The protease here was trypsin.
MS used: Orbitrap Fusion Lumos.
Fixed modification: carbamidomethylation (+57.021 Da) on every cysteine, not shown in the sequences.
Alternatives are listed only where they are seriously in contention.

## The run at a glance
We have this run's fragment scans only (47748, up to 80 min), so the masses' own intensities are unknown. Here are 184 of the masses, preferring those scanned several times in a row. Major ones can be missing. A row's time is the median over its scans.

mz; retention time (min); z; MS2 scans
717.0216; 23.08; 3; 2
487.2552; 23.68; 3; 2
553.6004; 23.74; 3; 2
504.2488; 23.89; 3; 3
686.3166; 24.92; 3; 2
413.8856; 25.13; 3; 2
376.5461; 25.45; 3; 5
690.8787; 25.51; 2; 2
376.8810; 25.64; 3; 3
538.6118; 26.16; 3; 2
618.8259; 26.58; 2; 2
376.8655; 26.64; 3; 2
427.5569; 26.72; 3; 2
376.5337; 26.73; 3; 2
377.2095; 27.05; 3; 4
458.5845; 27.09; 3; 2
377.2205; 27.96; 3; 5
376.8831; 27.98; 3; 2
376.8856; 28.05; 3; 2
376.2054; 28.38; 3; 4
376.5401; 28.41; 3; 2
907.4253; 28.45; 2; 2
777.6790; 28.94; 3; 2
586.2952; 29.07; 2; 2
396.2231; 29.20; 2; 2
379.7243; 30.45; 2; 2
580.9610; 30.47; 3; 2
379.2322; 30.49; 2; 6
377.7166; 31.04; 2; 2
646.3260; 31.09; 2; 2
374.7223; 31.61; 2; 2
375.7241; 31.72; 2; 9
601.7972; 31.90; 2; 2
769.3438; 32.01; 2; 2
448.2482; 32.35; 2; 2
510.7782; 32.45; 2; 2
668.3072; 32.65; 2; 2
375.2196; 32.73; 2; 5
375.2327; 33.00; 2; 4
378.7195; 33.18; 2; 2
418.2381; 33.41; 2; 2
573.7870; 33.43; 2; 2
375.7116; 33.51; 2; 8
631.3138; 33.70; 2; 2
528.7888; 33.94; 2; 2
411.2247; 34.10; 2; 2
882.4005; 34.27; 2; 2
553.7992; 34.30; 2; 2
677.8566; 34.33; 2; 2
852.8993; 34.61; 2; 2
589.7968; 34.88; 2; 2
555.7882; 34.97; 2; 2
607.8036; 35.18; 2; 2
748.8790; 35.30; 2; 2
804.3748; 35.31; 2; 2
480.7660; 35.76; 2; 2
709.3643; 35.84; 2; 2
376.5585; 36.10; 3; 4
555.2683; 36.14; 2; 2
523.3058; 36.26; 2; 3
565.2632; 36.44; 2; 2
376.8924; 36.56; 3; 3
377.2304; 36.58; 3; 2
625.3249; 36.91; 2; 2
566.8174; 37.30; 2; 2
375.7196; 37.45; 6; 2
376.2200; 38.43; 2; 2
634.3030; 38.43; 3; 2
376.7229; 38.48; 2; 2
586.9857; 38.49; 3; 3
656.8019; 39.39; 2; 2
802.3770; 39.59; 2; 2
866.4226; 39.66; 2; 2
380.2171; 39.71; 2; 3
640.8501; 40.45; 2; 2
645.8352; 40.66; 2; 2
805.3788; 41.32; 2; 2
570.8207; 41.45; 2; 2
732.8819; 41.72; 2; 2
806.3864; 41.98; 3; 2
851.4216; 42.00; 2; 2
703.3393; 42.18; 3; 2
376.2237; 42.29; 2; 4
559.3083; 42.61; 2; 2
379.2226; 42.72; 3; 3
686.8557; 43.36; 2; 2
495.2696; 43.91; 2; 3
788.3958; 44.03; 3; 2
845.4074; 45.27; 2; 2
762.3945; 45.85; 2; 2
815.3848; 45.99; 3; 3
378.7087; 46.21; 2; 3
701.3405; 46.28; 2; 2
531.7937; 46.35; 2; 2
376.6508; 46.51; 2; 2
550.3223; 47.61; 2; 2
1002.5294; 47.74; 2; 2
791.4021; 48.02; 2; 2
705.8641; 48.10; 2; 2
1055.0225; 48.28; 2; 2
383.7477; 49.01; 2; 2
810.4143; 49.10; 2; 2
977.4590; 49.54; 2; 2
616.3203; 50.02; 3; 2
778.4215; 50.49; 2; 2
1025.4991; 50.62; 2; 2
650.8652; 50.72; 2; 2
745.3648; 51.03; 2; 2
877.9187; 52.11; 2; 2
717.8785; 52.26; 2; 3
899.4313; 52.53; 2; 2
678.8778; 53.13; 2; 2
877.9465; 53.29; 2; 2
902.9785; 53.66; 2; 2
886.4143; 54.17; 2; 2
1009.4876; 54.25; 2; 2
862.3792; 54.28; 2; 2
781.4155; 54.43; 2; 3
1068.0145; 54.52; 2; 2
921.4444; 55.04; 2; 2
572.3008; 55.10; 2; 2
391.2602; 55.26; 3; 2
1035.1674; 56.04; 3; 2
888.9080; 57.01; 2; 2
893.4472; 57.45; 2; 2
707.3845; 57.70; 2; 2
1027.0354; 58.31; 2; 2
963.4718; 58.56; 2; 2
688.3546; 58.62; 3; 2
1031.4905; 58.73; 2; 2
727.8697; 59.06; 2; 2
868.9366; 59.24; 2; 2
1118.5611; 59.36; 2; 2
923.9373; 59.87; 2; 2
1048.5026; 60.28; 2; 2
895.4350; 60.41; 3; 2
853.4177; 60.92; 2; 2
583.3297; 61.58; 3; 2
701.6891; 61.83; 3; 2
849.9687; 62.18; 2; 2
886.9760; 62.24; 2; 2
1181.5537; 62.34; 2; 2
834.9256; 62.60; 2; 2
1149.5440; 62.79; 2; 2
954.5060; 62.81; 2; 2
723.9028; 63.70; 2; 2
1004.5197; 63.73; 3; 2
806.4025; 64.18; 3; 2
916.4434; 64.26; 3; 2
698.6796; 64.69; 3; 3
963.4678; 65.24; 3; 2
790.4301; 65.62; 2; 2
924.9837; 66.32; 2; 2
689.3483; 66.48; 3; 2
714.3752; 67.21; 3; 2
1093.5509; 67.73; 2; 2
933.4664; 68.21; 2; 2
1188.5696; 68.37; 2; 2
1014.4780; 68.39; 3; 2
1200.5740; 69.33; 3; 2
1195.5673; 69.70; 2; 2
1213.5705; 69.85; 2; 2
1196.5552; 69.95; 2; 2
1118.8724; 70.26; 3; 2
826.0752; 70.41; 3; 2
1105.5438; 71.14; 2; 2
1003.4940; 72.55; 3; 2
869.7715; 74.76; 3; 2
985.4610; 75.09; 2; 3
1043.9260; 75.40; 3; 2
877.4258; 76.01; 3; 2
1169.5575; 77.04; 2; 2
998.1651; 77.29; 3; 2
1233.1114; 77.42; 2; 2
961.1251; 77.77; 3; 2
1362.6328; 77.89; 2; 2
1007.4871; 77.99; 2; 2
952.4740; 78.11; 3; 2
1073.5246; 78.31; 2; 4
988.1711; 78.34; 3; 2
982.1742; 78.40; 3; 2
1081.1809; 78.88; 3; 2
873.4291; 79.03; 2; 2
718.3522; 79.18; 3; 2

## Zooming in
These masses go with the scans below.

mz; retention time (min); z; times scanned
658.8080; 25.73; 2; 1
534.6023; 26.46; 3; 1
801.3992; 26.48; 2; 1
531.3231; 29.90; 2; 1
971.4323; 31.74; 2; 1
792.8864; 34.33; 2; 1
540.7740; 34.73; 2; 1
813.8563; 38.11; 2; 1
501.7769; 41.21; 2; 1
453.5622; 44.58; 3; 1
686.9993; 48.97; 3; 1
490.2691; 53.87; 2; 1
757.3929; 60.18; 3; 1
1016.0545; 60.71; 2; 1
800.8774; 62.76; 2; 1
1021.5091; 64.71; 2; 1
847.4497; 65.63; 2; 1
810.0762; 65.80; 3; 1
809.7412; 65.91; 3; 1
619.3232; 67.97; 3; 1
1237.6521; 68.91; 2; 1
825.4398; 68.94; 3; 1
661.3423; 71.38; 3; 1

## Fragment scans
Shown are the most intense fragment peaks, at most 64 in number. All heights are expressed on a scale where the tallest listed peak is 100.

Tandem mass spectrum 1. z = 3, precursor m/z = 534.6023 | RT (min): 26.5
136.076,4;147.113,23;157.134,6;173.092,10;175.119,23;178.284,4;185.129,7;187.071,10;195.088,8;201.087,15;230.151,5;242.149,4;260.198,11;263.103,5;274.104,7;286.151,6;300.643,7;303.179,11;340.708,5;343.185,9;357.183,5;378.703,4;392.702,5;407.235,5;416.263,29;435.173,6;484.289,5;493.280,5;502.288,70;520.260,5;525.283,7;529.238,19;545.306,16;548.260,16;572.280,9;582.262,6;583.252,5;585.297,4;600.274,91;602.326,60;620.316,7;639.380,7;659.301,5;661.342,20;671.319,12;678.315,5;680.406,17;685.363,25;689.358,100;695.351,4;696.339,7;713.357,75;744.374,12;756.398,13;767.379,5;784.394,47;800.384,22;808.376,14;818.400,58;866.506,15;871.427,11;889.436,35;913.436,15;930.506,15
Suggested sequence: QRDEALAESGELQR - 0.99
Marked peaks: 157.134 is internal AL-28; 173.092 is internal EA-28; 175.119 is y1; 185.129 is internal AL; 187.071 is internal GE; 201.087 is internal EA; 242.149 is internal LQ; 274.104 is internal ESG; 286.151 is y2-17; 300.643 is b5^2+; 303.179 is y2; 357.183 is b6^2+; 392.702 is b7^2+; 416.263 is y3; 529.238 is b4; 545.306 is y4; 572.280 is a5; 582.262 is b5-18; 583.252 is b5-17; 585.297 is y5-17; 600.274 is b5; 602.326 is y5; 685.363 is a6; 689.358 is y6; 695.351 is b6-18; 696.339 is b6-17; 713.357 is b6; 756.398 is a7; 767.379 is b7-17; 784.394 is b7; 800.384 is y7-18; 818.400 is y7; 871.427 is y8-18; 889.436 is y8; 913.436 is b8

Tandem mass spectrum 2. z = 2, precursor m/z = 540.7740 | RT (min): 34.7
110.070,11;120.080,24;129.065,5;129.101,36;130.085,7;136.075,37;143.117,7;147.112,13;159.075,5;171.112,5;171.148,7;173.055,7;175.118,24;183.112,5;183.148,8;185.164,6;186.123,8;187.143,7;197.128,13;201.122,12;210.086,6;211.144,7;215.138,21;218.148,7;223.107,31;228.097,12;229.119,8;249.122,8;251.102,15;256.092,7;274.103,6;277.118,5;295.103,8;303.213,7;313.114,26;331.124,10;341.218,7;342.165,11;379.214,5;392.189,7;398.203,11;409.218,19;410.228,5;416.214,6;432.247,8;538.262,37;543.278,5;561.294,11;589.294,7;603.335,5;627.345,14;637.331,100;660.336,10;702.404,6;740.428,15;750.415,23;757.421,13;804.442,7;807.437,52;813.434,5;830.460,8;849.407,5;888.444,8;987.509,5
Suggested sequence: DGTGIVEFSR - 0.90
Marked peaks: 120.080 is imm. F; 143.117 is internal GI-28; 159.075 is internal GT; 171.112 is internal GI; 173.055 is b2; 175.118 is y1; 201.122 is internal VE-28; 229.119 is internal VE; 249.122 is internal EF-28; 256.092 is b3-18; 274.103 is b3; 277.118 is internal EF; 313.114 is b4-18; 331.124 is b4; 392.189 is y3-17; 409.218 is y3; 538.262 is y4; 543.278 is b6; 637.331 is y5; 750.415 is y6; 807.437 is y7

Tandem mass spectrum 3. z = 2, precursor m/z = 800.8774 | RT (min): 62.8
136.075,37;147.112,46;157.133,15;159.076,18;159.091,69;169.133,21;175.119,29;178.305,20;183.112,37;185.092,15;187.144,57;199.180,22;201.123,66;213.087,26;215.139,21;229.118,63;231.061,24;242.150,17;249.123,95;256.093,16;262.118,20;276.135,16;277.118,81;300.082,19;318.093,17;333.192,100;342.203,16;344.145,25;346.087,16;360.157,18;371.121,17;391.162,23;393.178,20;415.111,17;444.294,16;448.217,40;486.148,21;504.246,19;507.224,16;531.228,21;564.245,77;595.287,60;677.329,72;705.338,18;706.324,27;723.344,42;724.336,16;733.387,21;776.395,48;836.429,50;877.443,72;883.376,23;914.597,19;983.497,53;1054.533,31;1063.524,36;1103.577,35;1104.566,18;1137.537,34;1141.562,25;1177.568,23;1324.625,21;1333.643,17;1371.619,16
Suggested sequence: FEFNWTVLGNMDK - 0.99
Marked peaks: 147.112 is y1; 159.091 is imm. W; 249.123 is a2; 277.118 is b2; 391.162 is internal EFN; 393.178 is y3; 507.224 is y4; 564.245 is y5; 677.329 is y6; 776.395 is y7; 877.443 is y8; 1063.524 is y9; 1177.568 is y10; 1324.625 is y11

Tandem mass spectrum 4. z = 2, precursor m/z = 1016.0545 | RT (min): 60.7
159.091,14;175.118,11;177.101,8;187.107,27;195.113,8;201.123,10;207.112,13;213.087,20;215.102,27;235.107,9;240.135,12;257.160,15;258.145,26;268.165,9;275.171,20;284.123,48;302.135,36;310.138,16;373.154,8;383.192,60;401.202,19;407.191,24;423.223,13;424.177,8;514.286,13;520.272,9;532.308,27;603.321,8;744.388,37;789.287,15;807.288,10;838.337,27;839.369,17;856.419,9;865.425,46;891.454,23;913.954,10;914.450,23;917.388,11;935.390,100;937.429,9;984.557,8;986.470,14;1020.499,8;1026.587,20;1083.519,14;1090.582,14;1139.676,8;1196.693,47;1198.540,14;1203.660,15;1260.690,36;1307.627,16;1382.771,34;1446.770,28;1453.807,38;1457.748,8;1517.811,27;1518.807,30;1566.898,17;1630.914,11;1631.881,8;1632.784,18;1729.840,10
Suggested sequence: DVSVIAWGLSLERPTM[Oxidation]IK - 0.90
Marked peaks: 159.091 is imm. W; 187.107 is a2; 215.102 is b2; 240.135 is internal GLS-18; 258.145 is internal GLS; 284.123 is b3-18; 302.135 is b3; 383.192 is b4-18; 401.202 is b4; 514.286 is b5; 1026.587 is y9-64; 1090.582 is y9; 1139.676 is y10-64; 1196.693 is y11-64; 1203.660 is y10; 1260.690 is y11; 1382.771 is y12-64; 1446.770 is y12; 1453.807 is y13-64; 1517.811 is y13; 1518.807 is y13 isotope; 1566.898 is y14-64; 1630.914 is y14

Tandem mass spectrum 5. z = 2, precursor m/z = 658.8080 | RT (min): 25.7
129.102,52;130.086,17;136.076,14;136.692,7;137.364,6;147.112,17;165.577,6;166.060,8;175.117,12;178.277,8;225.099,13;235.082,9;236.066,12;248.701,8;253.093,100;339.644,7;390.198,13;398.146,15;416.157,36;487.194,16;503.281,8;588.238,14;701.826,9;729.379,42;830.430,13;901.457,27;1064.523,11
Suggested sequence: N[Deamidated]HYATPEINEK - 0.99
Marked peaks: 129.102 is y1-18; 130.086 is y1-17; 136.076 is imm. Y; 147.112 is y1; 225.099 is a2; 235.082 is b2-18; 236.066 is b2-17; 253.093 is b2; 390.198 is y3; 398.146 is b3-18; 416.157 is b3; 487.194 is b4; 503.281 is y4; 588.238 is b5; 729.379 is y6; 830.430 is y7; 901.457 is y8; 1064.523 is y9

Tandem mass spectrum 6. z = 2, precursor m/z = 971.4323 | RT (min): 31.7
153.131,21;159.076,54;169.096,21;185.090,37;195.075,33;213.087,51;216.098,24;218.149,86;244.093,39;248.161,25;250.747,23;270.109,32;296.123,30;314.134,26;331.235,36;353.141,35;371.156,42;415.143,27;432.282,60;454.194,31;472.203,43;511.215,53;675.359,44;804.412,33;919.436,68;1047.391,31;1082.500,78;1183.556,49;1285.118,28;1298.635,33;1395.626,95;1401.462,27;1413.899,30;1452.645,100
Suggested sequence: ETTGTGPN[Deamidated]TYN[Deamidated]ENETIAK - 0.95
Marked peaks: 159.076 is internal TG; 213.087 is b2-18; 216.098 is internal GTG; 218.149 is y2; 244.093 is internal EN; 270.109 is internal GPN[Deamidated]; 314.134 is b3-18; 331.235 is y3; 371.156 is b4-18; 432.282 is y4; 472.203 is b5-18; 675.359 is y6; 804.412 is y7; 919.436 is y8; 1082.500 is y9; 1183.556 is y10; 1395.626 is y12; 1452.645 is y13

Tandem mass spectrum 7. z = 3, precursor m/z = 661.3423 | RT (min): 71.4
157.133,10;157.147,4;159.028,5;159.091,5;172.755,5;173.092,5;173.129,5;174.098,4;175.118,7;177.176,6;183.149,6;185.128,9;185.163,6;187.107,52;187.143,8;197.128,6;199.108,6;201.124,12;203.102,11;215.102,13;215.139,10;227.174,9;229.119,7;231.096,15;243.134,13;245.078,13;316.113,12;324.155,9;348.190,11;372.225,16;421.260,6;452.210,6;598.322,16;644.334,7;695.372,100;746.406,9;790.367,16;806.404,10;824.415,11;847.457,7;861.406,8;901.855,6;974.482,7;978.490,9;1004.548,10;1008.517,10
Suggested sequence: N[Deamidated]VFDEAILAALEPPEQPK - 0.90
Marked peaks: 157.133 is internal AI-28; 185.128 is internal AI; 187.107 is a2; 215.102 is b2; 215.139 is internal LE-28; 227.174 is internal IL; 243.134 is internal LE; 245.078 is internal DE; 316.113 is internal DEA; 324.155 is internal EPP; 348.190 is y6^2+; 372.225 is y3; 598.322 is y5; 695.372 is y6; 790.367 is b7; 806.404 is y7-18; 824.415 is y7; 974.482 is b9

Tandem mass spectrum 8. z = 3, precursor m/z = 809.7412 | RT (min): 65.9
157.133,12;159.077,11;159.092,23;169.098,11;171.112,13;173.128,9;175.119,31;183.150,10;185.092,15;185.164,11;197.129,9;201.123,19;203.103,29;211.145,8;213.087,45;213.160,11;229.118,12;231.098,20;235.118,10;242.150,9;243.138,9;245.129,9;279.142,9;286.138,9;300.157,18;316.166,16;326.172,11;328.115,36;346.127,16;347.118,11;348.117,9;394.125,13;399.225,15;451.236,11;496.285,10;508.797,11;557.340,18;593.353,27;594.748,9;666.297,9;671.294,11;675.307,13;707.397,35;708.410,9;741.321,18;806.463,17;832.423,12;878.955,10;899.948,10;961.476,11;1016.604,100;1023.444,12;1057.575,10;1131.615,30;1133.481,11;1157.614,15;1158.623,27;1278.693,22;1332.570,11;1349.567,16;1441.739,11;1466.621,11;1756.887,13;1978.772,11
Suggested sequence: TEDPDLPAFYFDPLVNPIAHR - 0.99
Marked peaks: 169.098 is internal PA; 175.119 is y1; 183.150 is internal LP-28; 185.164 is internal LV-28; 201.123 is internal DL-28; 203.103 is a2; 211.145 is internal LP; 213.087 is b2-18; 213.160 is internal LV; 229.118 is internal DL; 231.098 is b2; 316.166 is internal PAF; 326.172 is internal PDL; 328.115 is b3-18; 346.127 is b3; 508.797 is y9^2+; 593.353 is y5; 671.294 is b6; 707.397 is y6; 741.321 is internal PAFYFD; 806.463 is y7; 878.955 is y15^2+; 1016.604 is y9; 1131.615 is y10; 1278.693 is y11; 1441.739 is y12; 1756.887 is y15

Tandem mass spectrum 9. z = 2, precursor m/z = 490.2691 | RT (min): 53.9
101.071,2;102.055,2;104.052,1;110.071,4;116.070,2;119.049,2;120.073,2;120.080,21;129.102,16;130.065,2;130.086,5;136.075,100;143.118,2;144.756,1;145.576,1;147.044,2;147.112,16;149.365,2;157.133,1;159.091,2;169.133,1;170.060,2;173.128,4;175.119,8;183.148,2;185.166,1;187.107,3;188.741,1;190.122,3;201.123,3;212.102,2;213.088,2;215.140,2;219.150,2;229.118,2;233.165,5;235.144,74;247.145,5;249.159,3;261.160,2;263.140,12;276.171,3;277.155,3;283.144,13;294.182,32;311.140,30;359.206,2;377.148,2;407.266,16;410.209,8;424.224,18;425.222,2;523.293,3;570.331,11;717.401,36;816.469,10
Suggested sequence: YVFYLFK - 0.99
Marked peaks: 120.080 is imm. F; 129.102 is y1-18; 130.086 is y1-17; 136.075 is imm. Y; 147.112 is y1; 219.150 is internal VF-28; 233.165 is internal LF-28; 235.144 is a2; 247.145 is internal VF; 261.160 is internal LF; 263.140 is b2; 276.171 is y2-18; 277.155 is y2-17; 283.144 is internal FY-28; 294.182 is y2; 311.140 is internal FY; 359.206 is y5^2+; 407.266 is y3; 410.209 is b3; 424.224 is internal FYL; 523.293 is internal VFYL; 570.331 is y4; 717.401 is y5; 816.469 is y6

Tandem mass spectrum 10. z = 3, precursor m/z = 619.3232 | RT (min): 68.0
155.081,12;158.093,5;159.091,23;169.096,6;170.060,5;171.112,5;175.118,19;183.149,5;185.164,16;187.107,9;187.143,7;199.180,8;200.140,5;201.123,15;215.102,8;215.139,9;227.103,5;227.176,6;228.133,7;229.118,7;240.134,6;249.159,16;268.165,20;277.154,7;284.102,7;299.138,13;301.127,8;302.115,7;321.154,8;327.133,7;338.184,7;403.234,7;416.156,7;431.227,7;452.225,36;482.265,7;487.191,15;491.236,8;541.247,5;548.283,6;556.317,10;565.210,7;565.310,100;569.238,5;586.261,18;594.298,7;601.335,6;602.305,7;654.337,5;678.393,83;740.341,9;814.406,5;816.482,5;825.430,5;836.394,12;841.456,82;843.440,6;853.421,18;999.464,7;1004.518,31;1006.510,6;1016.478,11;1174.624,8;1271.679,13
Suggested sequence: not identified

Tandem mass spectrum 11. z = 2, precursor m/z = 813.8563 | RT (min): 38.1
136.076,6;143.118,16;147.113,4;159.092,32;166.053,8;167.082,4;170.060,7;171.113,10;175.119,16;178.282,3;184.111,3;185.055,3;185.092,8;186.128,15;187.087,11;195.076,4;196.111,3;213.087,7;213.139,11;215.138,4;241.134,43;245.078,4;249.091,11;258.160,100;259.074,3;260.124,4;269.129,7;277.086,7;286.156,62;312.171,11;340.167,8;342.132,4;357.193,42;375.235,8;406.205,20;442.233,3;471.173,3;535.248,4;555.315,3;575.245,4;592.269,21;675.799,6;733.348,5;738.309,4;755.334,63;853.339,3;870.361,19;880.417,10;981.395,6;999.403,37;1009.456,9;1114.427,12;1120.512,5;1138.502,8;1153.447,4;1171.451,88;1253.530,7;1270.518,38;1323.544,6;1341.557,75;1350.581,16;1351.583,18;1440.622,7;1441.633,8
Suggested sequence: WVAVGDEN[Deamidated]YGEGSSR - 0.99
Marked peaks: 136.076 is imm. Y; 143.118 is internal VA-28; 159.092 is imm. W; 171.113 is internal VA; 175.119 is y1; 245.078 is internal DE; 258.160 is a2; 286.156 is b2; 357.193 is b3; 406.205 is y4; 535.248 is y5; 575.245 is y6-17; 592.269 is y6; 738.309 is y7-17; 755.334 is y7; 853.339 is y8-17; 870.361 is y8; 981.395 is y9-18; 999.403 is y9; 1114.427 is y10; 1153.447 is y11-18; 1171.451 is y11; 1270.518 is y12; 1323.544 is y13-18; 1341.557 is y13; 1440.622 is y14; 1441.633 is y14 isotope

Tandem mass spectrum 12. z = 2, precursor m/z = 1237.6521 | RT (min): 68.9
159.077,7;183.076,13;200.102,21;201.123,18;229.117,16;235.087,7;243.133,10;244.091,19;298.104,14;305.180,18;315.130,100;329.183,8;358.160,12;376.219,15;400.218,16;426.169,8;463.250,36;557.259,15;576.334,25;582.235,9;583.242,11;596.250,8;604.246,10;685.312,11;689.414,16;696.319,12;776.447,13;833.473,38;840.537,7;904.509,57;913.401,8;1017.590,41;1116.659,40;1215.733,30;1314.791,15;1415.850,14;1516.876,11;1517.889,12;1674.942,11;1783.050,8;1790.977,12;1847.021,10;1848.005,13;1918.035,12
Suggested sequence: AQDIEAGDGTTTVVVIAGSLLSASAK - 0.99
Marked peaks: 159.077 is internal GT; 183.076 is b2-17; 200.102 is b2; 201.123 is y2-17; 229.117 is internal DI; 243.133 is internal IE; 244.091 is internal QD; 298.104 is b3-17; 305.180 is y3; 315.130 is b3; 329.183 is internal IAGS; 358.160 is internal DIE; 376.219 is y4; 463.250 is y5; 557.259 is b5; 576.334 is y6; 685.312 is b7; 689.414 is y7; 776.447 is y8; 833.473 is y9; 904.509 is y10; 1017.590 is y11; 1116.659 is y12; 1215.733 is y13; 1314.791 is y14; 1415.850 is y15; 1516.876 is y16; 1517.889 is y16 isotope; 1674.942 is y18; 1847.021 is y20; 1918.035 is y21

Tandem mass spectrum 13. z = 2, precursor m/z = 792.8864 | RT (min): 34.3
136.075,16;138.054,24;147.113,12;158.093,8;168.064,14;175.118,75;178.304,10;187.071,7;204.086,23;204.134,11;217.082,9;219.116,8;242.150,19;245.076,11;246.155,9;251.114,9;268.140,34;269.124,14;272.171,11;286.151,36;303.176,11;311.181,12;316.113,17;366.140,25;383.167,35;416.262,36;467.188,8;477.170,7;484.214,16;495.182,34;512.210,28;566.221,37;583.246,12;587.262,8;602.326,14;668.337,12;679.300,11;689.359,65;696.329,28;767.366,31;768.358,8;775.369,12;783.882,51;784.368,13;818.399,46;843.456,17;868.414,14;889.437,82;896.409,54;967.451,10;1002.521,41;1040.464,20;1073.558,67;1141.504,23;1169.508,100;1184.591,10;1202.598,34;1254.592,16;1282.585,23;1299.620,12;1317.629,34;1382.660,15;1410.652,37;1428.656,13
Compared with scan 1, this peptide measures about 17.03 Da lighter. The peaks in common include scan 1's y1, y2, y3, y5, y6, y7 and y8. Shifted by that mass: that scan's b4 to 512.210, b5 to 583.246, b6 to 696.329, b7 to 767.366, b8 to 896.409.
Suggested sequence: [Gln->pyro-Glu]-QRDEALAESGELQR - 0.99
Marked peaks: 158.093 is y1-17; 175.118 is y1; 187.071 is internal GE; 217.082 is internal ES; 242.150 is internal LQ; 245.076 is internal DE; 251.114 is b2-17; 268.140 is b2; 286.151 is y2-17; 303.176 is y2; 316.113 is internal DEA; 366.140 is b3-17; 383.167 is b3; 416.262 is y3; 484.214 is a4; 495.182 is b4-17; 512.210 is b4; 566.221 is b5-17; 583.246 is b5; 602.326 is y5; 668.337 is a6; 679.300 is b6-17; 689.359 is y6; 696.329 is b6; 767.366 is b7; 783.882 is p-18^2+; 784.368 is p-17^2+; 818.399 is y7; 868.414 is a8; 889.437 is y8; 896.409 is b8; 1002.521 is y9; 1040.464 is b10; 1073.558 is y10; 1141.504 is a11; 1169.508 is b11; 1184.591 is y11-18; 1202.598 is y11; 1254.592 is a12; 1282.585 is b12; 1299.620 is y12-18; 1317.629 is y12; 1382.660 is a13; 1410.652 is b13

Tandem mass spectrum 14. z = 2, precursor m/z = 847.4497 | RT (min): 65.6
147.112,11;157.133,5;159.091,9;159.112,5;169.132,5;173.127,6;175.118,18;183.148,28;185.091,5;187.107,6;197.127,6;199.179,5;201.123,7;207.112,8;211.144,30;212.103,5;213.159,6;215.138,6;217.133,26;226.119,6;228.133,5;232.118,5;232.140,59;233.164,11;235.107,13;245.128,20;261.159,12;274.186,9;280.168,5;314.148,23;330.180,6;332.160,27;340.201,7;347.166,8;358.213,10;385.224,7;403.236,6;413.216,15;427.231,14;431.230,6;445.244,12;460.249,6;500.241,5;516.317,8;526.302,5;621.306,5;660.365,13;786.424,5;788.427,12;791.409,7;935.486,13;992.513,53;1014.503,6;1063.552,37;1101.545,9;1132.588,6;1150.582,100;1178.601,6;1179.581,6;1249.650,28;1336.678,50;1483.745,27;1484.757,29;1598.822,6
Suggested sequence: LPFSVSAGFQSLLDGR - 0.99
Marked peaks: 159.112 is internal SV-28; 173.127 is internal SL-28; 175.118 is y1; 183.148 is a2; 187.107 is internal SV; 201.123 is internal SL; 207.112 is internal FS-28; 211.144 is b2; 217.133 is internal PF-28; 232.140 is y2; 235.107 is internal FS; 245.128 is internal PF; 314.148 is internal PFS-18; 332.160 is internal PFS; 340.201 is b3-18; 347.166 is y3; 358.213 is b3; 427.231 is b4-18; 431.230 is internal PFSV; 445.244 is b4; 460.249 is y4; 526.302 is b5-18; 660.365 is y6; 788.427 is y7; 935.486 is y8; 992.513 is y9; 1063.552 is y10; 1150.582 is y11; 1249.650 is y12; 1336.678 is y13; 1483.745 is y14; 1484.757 is y14 isotope

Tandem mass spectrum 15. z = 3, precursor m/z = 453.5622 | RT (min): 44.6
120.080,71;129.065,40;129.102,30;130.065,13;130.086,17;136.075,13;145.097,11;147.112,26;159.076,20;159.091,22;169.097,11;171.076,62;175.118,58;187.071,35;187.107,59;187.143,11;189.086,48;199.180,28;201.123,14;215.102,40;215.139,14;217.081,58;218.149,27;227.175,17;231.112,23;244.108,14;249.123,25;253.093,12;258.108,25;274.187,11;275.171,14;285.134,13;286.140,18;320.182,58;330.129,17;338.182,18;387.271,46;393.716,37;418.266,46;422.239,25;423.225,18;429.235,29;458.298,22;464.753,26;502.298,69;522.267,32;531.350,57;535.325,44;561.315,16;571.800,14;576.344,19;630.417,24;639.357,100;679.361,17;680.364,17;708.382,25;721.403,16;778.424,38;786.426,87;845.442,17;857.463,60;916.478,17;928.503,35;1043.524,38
Suggested sequence: TN[Deamidated]VDAAFHN[Deamidated]LVR - 0.95
Marked peaks: 120.080 is imm. F; 159.076 is internal DA-28; 175.118 is y1; 187.071 is internal DA; 187.107 is internal N[Deamidated]V-28; 189.086 is a2; 215.102 is internal N[Deamidated]V; 217.081 is b2; 253.093 is internal HN[Deamidated]; 258.108 is internal DAA; 274.187 is y2; 285.134 is internal FH; 286.140 is internal VDA; 320.182 is y5^2+; 330.129 is internal N[Deamidated]VD; 387.271 is y3; 393.716 is y6^2+; 429.235 is y7^2+; 464.753 is y8^2+; 502.298 is y4; 522.267 is y9^2+; 571.800 is y10^2+; 639.357 is y5; 786.426 is y6; 857.463 is y7; 928.503 is y8; 1043.524 is y9

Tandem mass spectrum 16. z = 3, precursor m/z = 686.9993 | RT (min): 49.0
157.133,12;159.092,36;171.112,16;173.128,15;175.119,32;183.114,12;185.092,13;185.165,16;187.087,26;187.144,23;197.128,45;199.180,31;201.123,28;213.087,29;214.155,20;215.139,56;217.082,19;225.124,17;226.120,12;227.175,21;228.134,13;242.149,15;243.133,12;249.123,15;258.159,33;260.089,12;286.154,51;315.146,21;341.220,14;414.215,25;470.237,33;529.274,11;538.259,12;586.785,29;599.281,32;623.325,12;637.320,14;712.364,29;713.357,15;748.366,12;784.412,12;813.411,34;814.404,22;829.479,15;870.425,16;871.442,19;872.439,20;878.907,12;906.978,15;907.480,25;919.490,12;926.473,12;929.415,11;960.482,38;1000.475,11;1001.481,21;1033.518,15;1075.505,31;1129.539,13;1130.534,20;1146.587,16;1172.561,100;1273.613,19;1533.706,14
Suggested sequence: VWQLGSN[Deamidated]TPN[Deamidated]FTLEGHEK - 0.85 or VWQLGSNTPN[Deamidated]FTLEGHEK picked at isotope +1 - 0.05
Marked peaks (first sequence): 159.092 is imm. W; 258.159 is a2; 260.089 is internal GSN[Deamidated]; 286.154 is b2; 414.215 is b3; 470.237 is y4; 538.259 is y9^2+; 586.785 is y10^2+; 599.281 is y5; 712.364 is y6; 813.411 is y7; 878.907 is y16-17^2+; 960.482 is y8; 1075.505 is y9; 1172.561 is y10; 1273.613 is y11

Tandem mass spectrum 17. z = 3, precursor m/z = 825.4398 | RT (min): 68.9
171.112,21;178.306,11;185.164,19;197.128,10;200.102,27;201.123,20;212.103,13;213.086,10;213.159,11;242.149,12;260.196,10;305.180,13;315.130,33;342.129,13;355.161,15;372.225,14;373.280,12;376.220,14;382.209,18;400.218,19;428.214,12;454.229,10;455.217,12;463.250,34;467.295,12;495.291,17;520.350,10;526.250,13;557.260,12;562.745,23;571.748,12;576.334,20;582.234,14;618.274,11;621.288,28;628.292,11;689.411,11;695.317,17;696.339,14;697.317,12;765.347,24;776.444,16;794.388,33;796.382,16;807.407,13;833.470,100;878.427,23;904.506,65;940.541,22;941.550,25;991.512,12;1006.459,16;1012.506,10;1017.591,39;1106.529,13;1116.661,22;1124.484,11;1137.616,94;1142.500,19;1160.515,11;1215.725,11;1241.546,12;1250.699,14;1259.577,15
Same neutral mass as scan 12, at another charge and at about the same time. Shared peaks include scan 12's y6, y7, y8, y9, y10, y11, y12 and y13.
Suggested sequence: AQDIEAGDGTTTVVVIAGSLLSASAK - 0.99
Marked peaks: 185.164 is internal VI-28; 200.102 is b2; 201.123 is y2-17; 213.159 is internal VI; 242.149 is internal IAG; 305.180 is y3; 315.130 is b3; 376.220 is y4; 400.218 is a4; 428.214 is b4; 463.250 is y5; 557.260 is b5; 576.334 is y6; 628.292 is b6; 689.411 is y7; 776.444 is y8; 833.470 is y9; 904.506 is y10; 1017.591 is y11; 1116.661 is y12; 1142.500 is b12-18; 1160.515 is b12; 1215.725 is y13; 1241.546 is b13-18; 1259.577 is b13

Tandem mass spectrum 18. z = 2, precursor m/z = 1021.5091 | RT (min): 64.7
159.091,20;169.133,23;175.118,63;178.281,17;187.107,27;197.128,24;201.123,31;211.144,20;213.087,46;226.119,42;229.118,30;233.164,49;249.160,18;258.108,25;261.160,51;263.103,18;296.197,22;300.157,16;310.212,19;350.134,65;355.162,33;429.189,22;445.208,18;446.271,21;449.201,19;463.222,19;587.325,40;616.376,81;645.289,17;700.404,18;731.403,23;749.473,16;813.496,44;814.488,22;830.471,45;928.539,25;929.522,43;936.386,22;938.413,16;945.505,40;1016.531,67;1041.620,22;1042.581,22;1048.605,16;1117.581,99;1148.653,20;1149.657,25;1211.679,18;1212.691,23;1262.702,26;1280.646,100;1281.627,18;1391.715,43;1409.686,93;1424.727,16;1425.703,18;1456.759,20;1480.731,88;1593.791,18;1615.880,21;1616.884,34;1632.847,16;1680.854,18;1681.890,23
Suggested sequence: VSFDLAEYTAN[Deamidated]VDAVGTLR - 0.99
Marked peaks: 175.118 is y1; 187.107 is b2; 350.134 is internal SFD; 446.271 is y4; 449.201 is b4; 616.376 is y6; 731.403 is y7; 830.471 is y8; 945.505 is y9; 1016.531 is y10; 1117.581 is y11; 1280.646 is y12; 1409.686 is y13; 1480.731 is y14

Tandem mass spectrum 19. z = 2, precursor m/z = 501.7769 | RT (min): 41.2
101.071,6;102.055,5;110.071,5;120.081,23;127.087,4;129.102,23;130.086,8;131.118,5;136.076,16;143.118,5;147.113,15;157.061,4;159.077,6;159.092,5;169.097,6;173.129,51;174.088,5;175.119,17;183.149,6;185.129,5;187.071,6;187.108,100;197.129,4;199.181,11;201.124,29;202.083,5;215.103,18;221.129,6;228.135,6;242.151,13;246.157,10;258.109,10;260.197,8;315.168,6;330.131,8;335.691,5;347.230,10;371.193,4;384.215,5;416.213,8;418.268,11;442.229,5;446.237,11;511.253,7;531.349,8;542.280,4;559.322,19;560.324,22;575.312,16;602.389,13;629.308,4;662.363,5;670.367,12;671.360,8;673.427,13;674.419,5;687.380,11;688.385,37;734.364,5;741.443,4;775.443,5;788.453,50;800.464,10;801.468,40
Suggested sequence: DVN[Deamidated]AAIASIK - 0.99
Marked peaks: 129.102 is y1-18; 130.086 is y1-17; 147.113 is y1; 187.108 is a2; 215.103 is b2; 258.109 is internal N[Deamidated]AA; 260.197 is y2; 330.131 is b3; 347.230 is y3; 371.193 is internal N[Deamidated]AAI; 418.268 is y4; 531.349 is y5; 602.389 is y6; 673.427 is y7; 788.453 is y8

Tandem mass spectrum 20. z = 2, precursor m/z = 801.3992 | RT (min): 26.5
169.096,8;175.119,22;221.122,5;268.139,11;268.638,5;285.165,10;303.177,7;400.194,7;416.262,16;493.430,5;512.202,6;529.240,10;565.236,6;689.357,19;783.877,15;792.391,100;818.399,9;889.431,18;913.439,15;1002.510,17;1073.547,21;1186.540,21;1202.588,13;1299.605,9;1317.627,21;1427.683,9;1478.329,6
Same neutral mass as scan 1, at another charge and at about the same time. The peaks in common include that scan's b4, b8, y1, y2, y3, y6, y7 and y8.
Suggested sequence: QRDEALAESGELQR - 0.99
Marked peaks: 175.119 is y1; 268.139 is b2-17; 285.165 is b2; 303.177 is y2; 400.194 is b3; 416.262 is y3; 512.202 is b4-17; 529.240 is b4; 689.357 is y6; 792.391 is p-18^2+; 818.399 is y7; 889.431 is y8; 913.439 is b8; 1002.510 is y9; 1073.547 is y10; 1186.540 is b11; 1202.588 is y11; 1299.605 is b12; 1317.627 is y12; 1427.683 is b13

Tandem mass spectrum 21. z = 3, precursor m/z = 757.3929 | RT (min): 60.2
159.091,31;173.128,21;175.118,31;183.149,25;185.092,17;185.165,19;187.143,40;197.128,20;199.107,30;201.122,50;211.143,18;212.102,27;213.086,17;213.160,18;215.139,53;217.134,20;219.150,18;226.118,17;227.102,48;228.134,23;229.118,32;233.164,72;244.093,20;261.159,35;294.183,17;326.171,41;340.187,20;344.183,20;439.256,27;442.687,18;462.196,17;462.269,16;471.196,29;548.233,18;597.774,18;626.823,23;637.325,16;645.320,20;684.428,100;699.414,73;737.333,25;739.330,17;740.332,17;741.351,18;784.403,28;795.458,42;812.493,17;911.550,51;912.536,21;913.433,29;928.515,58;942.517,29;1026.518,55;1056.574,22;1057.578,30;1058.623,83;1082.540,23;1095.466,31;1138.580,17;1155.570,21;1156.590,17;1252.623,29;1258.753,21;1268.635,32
Suggested sequence: FIM[Oxidation]GGSAGM[Oxidation]GATVFVQPLDLVK - 0.90
Marked peaks: 233.164 is a2; 261.159 is b2; 326.171 is internal PLD; 439.256 is internal PLDL; 684.428 is y6; 737.333 is b8; 795.458 is y7-17; 812.493 is y7; 911.550 is y8; 1058.623 is y9; 1095.466 is b12-18; 1258.753 is y11

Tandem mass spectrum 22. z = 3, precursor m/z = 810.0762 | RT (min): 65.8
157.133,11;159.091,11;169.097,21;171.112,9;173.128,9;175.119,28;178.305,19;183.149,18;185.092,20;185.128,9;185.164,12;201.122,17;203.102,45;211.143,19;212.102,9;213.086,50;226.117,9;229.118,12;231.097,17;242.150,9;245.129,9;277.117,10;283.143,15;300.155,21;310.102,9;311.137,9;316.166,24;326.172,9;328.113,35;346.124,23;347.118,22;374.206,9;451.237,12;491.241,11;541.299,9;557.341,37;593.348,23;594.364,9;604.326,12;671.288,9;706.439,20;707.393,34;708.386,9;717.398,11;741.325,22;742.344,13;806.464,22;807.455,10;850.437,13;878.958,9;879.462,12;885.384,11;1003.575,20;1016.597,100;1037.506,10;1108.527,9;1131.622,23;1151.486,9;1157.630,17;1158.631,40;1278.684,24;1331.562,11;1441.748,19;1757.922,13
Suggested sequence: TEDPDLPAFYFDPLVNPIAHR picked at isotope +1 - 0.99
Marked peaks: 175.119 is y1; 203.102 is a2; 213.086 is b2-18; 231.097 is b2; 316.166 is internal PAF; 326.172 is internal PDL; 328.113 is b3-18; 346.124 is b3; 593.348 is y5; 671.288 is b6; 707.393 is y6; 741.325 is internal PAFYFD; 806.464 is y7; 878.958 is y15^2+; 879.462 is y15^2+ isotope; 1016.597 is y9; 1131.622 is y10; 1278.684 is y11; 1441.748 is y12

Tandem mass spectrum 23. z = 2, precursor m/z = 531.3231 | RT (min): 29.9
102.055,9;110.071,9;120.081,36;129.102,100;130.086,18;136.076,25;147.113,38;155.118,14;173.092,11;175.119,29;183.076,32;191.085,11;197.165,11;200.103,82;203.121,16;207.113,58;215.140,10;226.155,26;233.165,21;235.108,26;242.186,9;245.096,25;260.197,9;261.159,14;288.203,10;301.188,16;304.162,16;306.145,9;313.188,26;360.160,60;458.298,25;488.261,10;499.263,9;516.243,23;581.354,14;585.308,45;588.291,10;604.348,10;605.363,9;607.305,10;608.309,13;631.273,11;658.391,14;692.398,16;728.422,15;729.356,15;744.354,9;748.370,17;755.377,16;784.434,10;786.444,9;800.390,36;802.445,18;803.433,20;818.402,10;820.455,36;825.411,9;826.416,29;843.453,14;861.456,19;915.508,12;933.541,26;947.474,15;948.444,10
Suggested sequence: KIQSFPTLK - 0.99
Marked peaks: 120.081 is imm. F; 129.102 is y1-18; 130.086 is y1-17; 147.113 is y1; 242.186 is b2; 260.197 is y2; 458.298 is y4; 604.348 is b5; 605.363 is y5; 692.398 is y6; 784.434 is b7-18; 802.445 is b7; 803.433 is y7-17; 820.455 is y7; 933.541 is y8

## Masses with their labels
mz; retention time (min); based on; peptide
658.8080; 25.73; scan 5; N[Deamidated]HYATPEINEK
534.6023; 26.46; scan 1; QRDEALAESGELQR
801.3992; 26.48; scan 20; QRDEALAESGELQR
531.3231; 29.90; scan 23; KIQSFPTLK
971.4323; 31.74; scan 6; ETTGTGPN[Deamidated]TYN[Deamidated]ENETIAK
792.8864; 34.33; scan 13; [Gln->pyro-Glu]-QRDEALAESGELQR
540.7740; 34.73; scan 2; DGTGIVEFSR
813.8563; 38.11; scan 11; WVAVGDEN[Deamidated]YGEGSSR
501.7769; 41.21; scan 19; DVN[Deamidated]AAIASIK
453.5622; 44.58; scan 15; TN[Deamidated]VDAAFHN[Deamidated]LVR
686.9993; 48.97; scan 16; VWQLGSN[Deamidated]TPN[Deamidated]FTLEGHEK
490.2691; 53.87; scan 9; YVFYLFK
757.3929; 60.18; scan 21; FIM[Oxidation]GGSAGM[Oxidation]GATVFVQPLDLVK
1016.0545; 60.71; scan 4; DVSVIAWGLSLERPTM[Oxidation]IK
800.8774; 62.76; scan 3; FEFNWTVLGNMDK
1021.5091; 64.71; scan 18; VSFDLAEYTAN[Deamidated]VDAVGTLR
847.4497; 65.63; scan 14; LPFSVSAGFQSLLDGR
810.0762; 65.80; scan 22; TEDPDLPAFYFDPLVNPIAHR picked at isotope +1
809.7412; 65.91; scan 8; TEDPDLPAFYFDPLVNPIAHR
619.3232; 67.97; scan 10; unassigned
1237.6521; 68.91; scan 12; AQDIEAGDGTTTVVVIAGSLLSASAK
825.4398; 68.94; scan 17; AQDIEAGDGTTTVVVIAGSLLSASAK
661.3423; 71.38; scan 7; N[Deamidated]VFDEAILAALEPPEQPK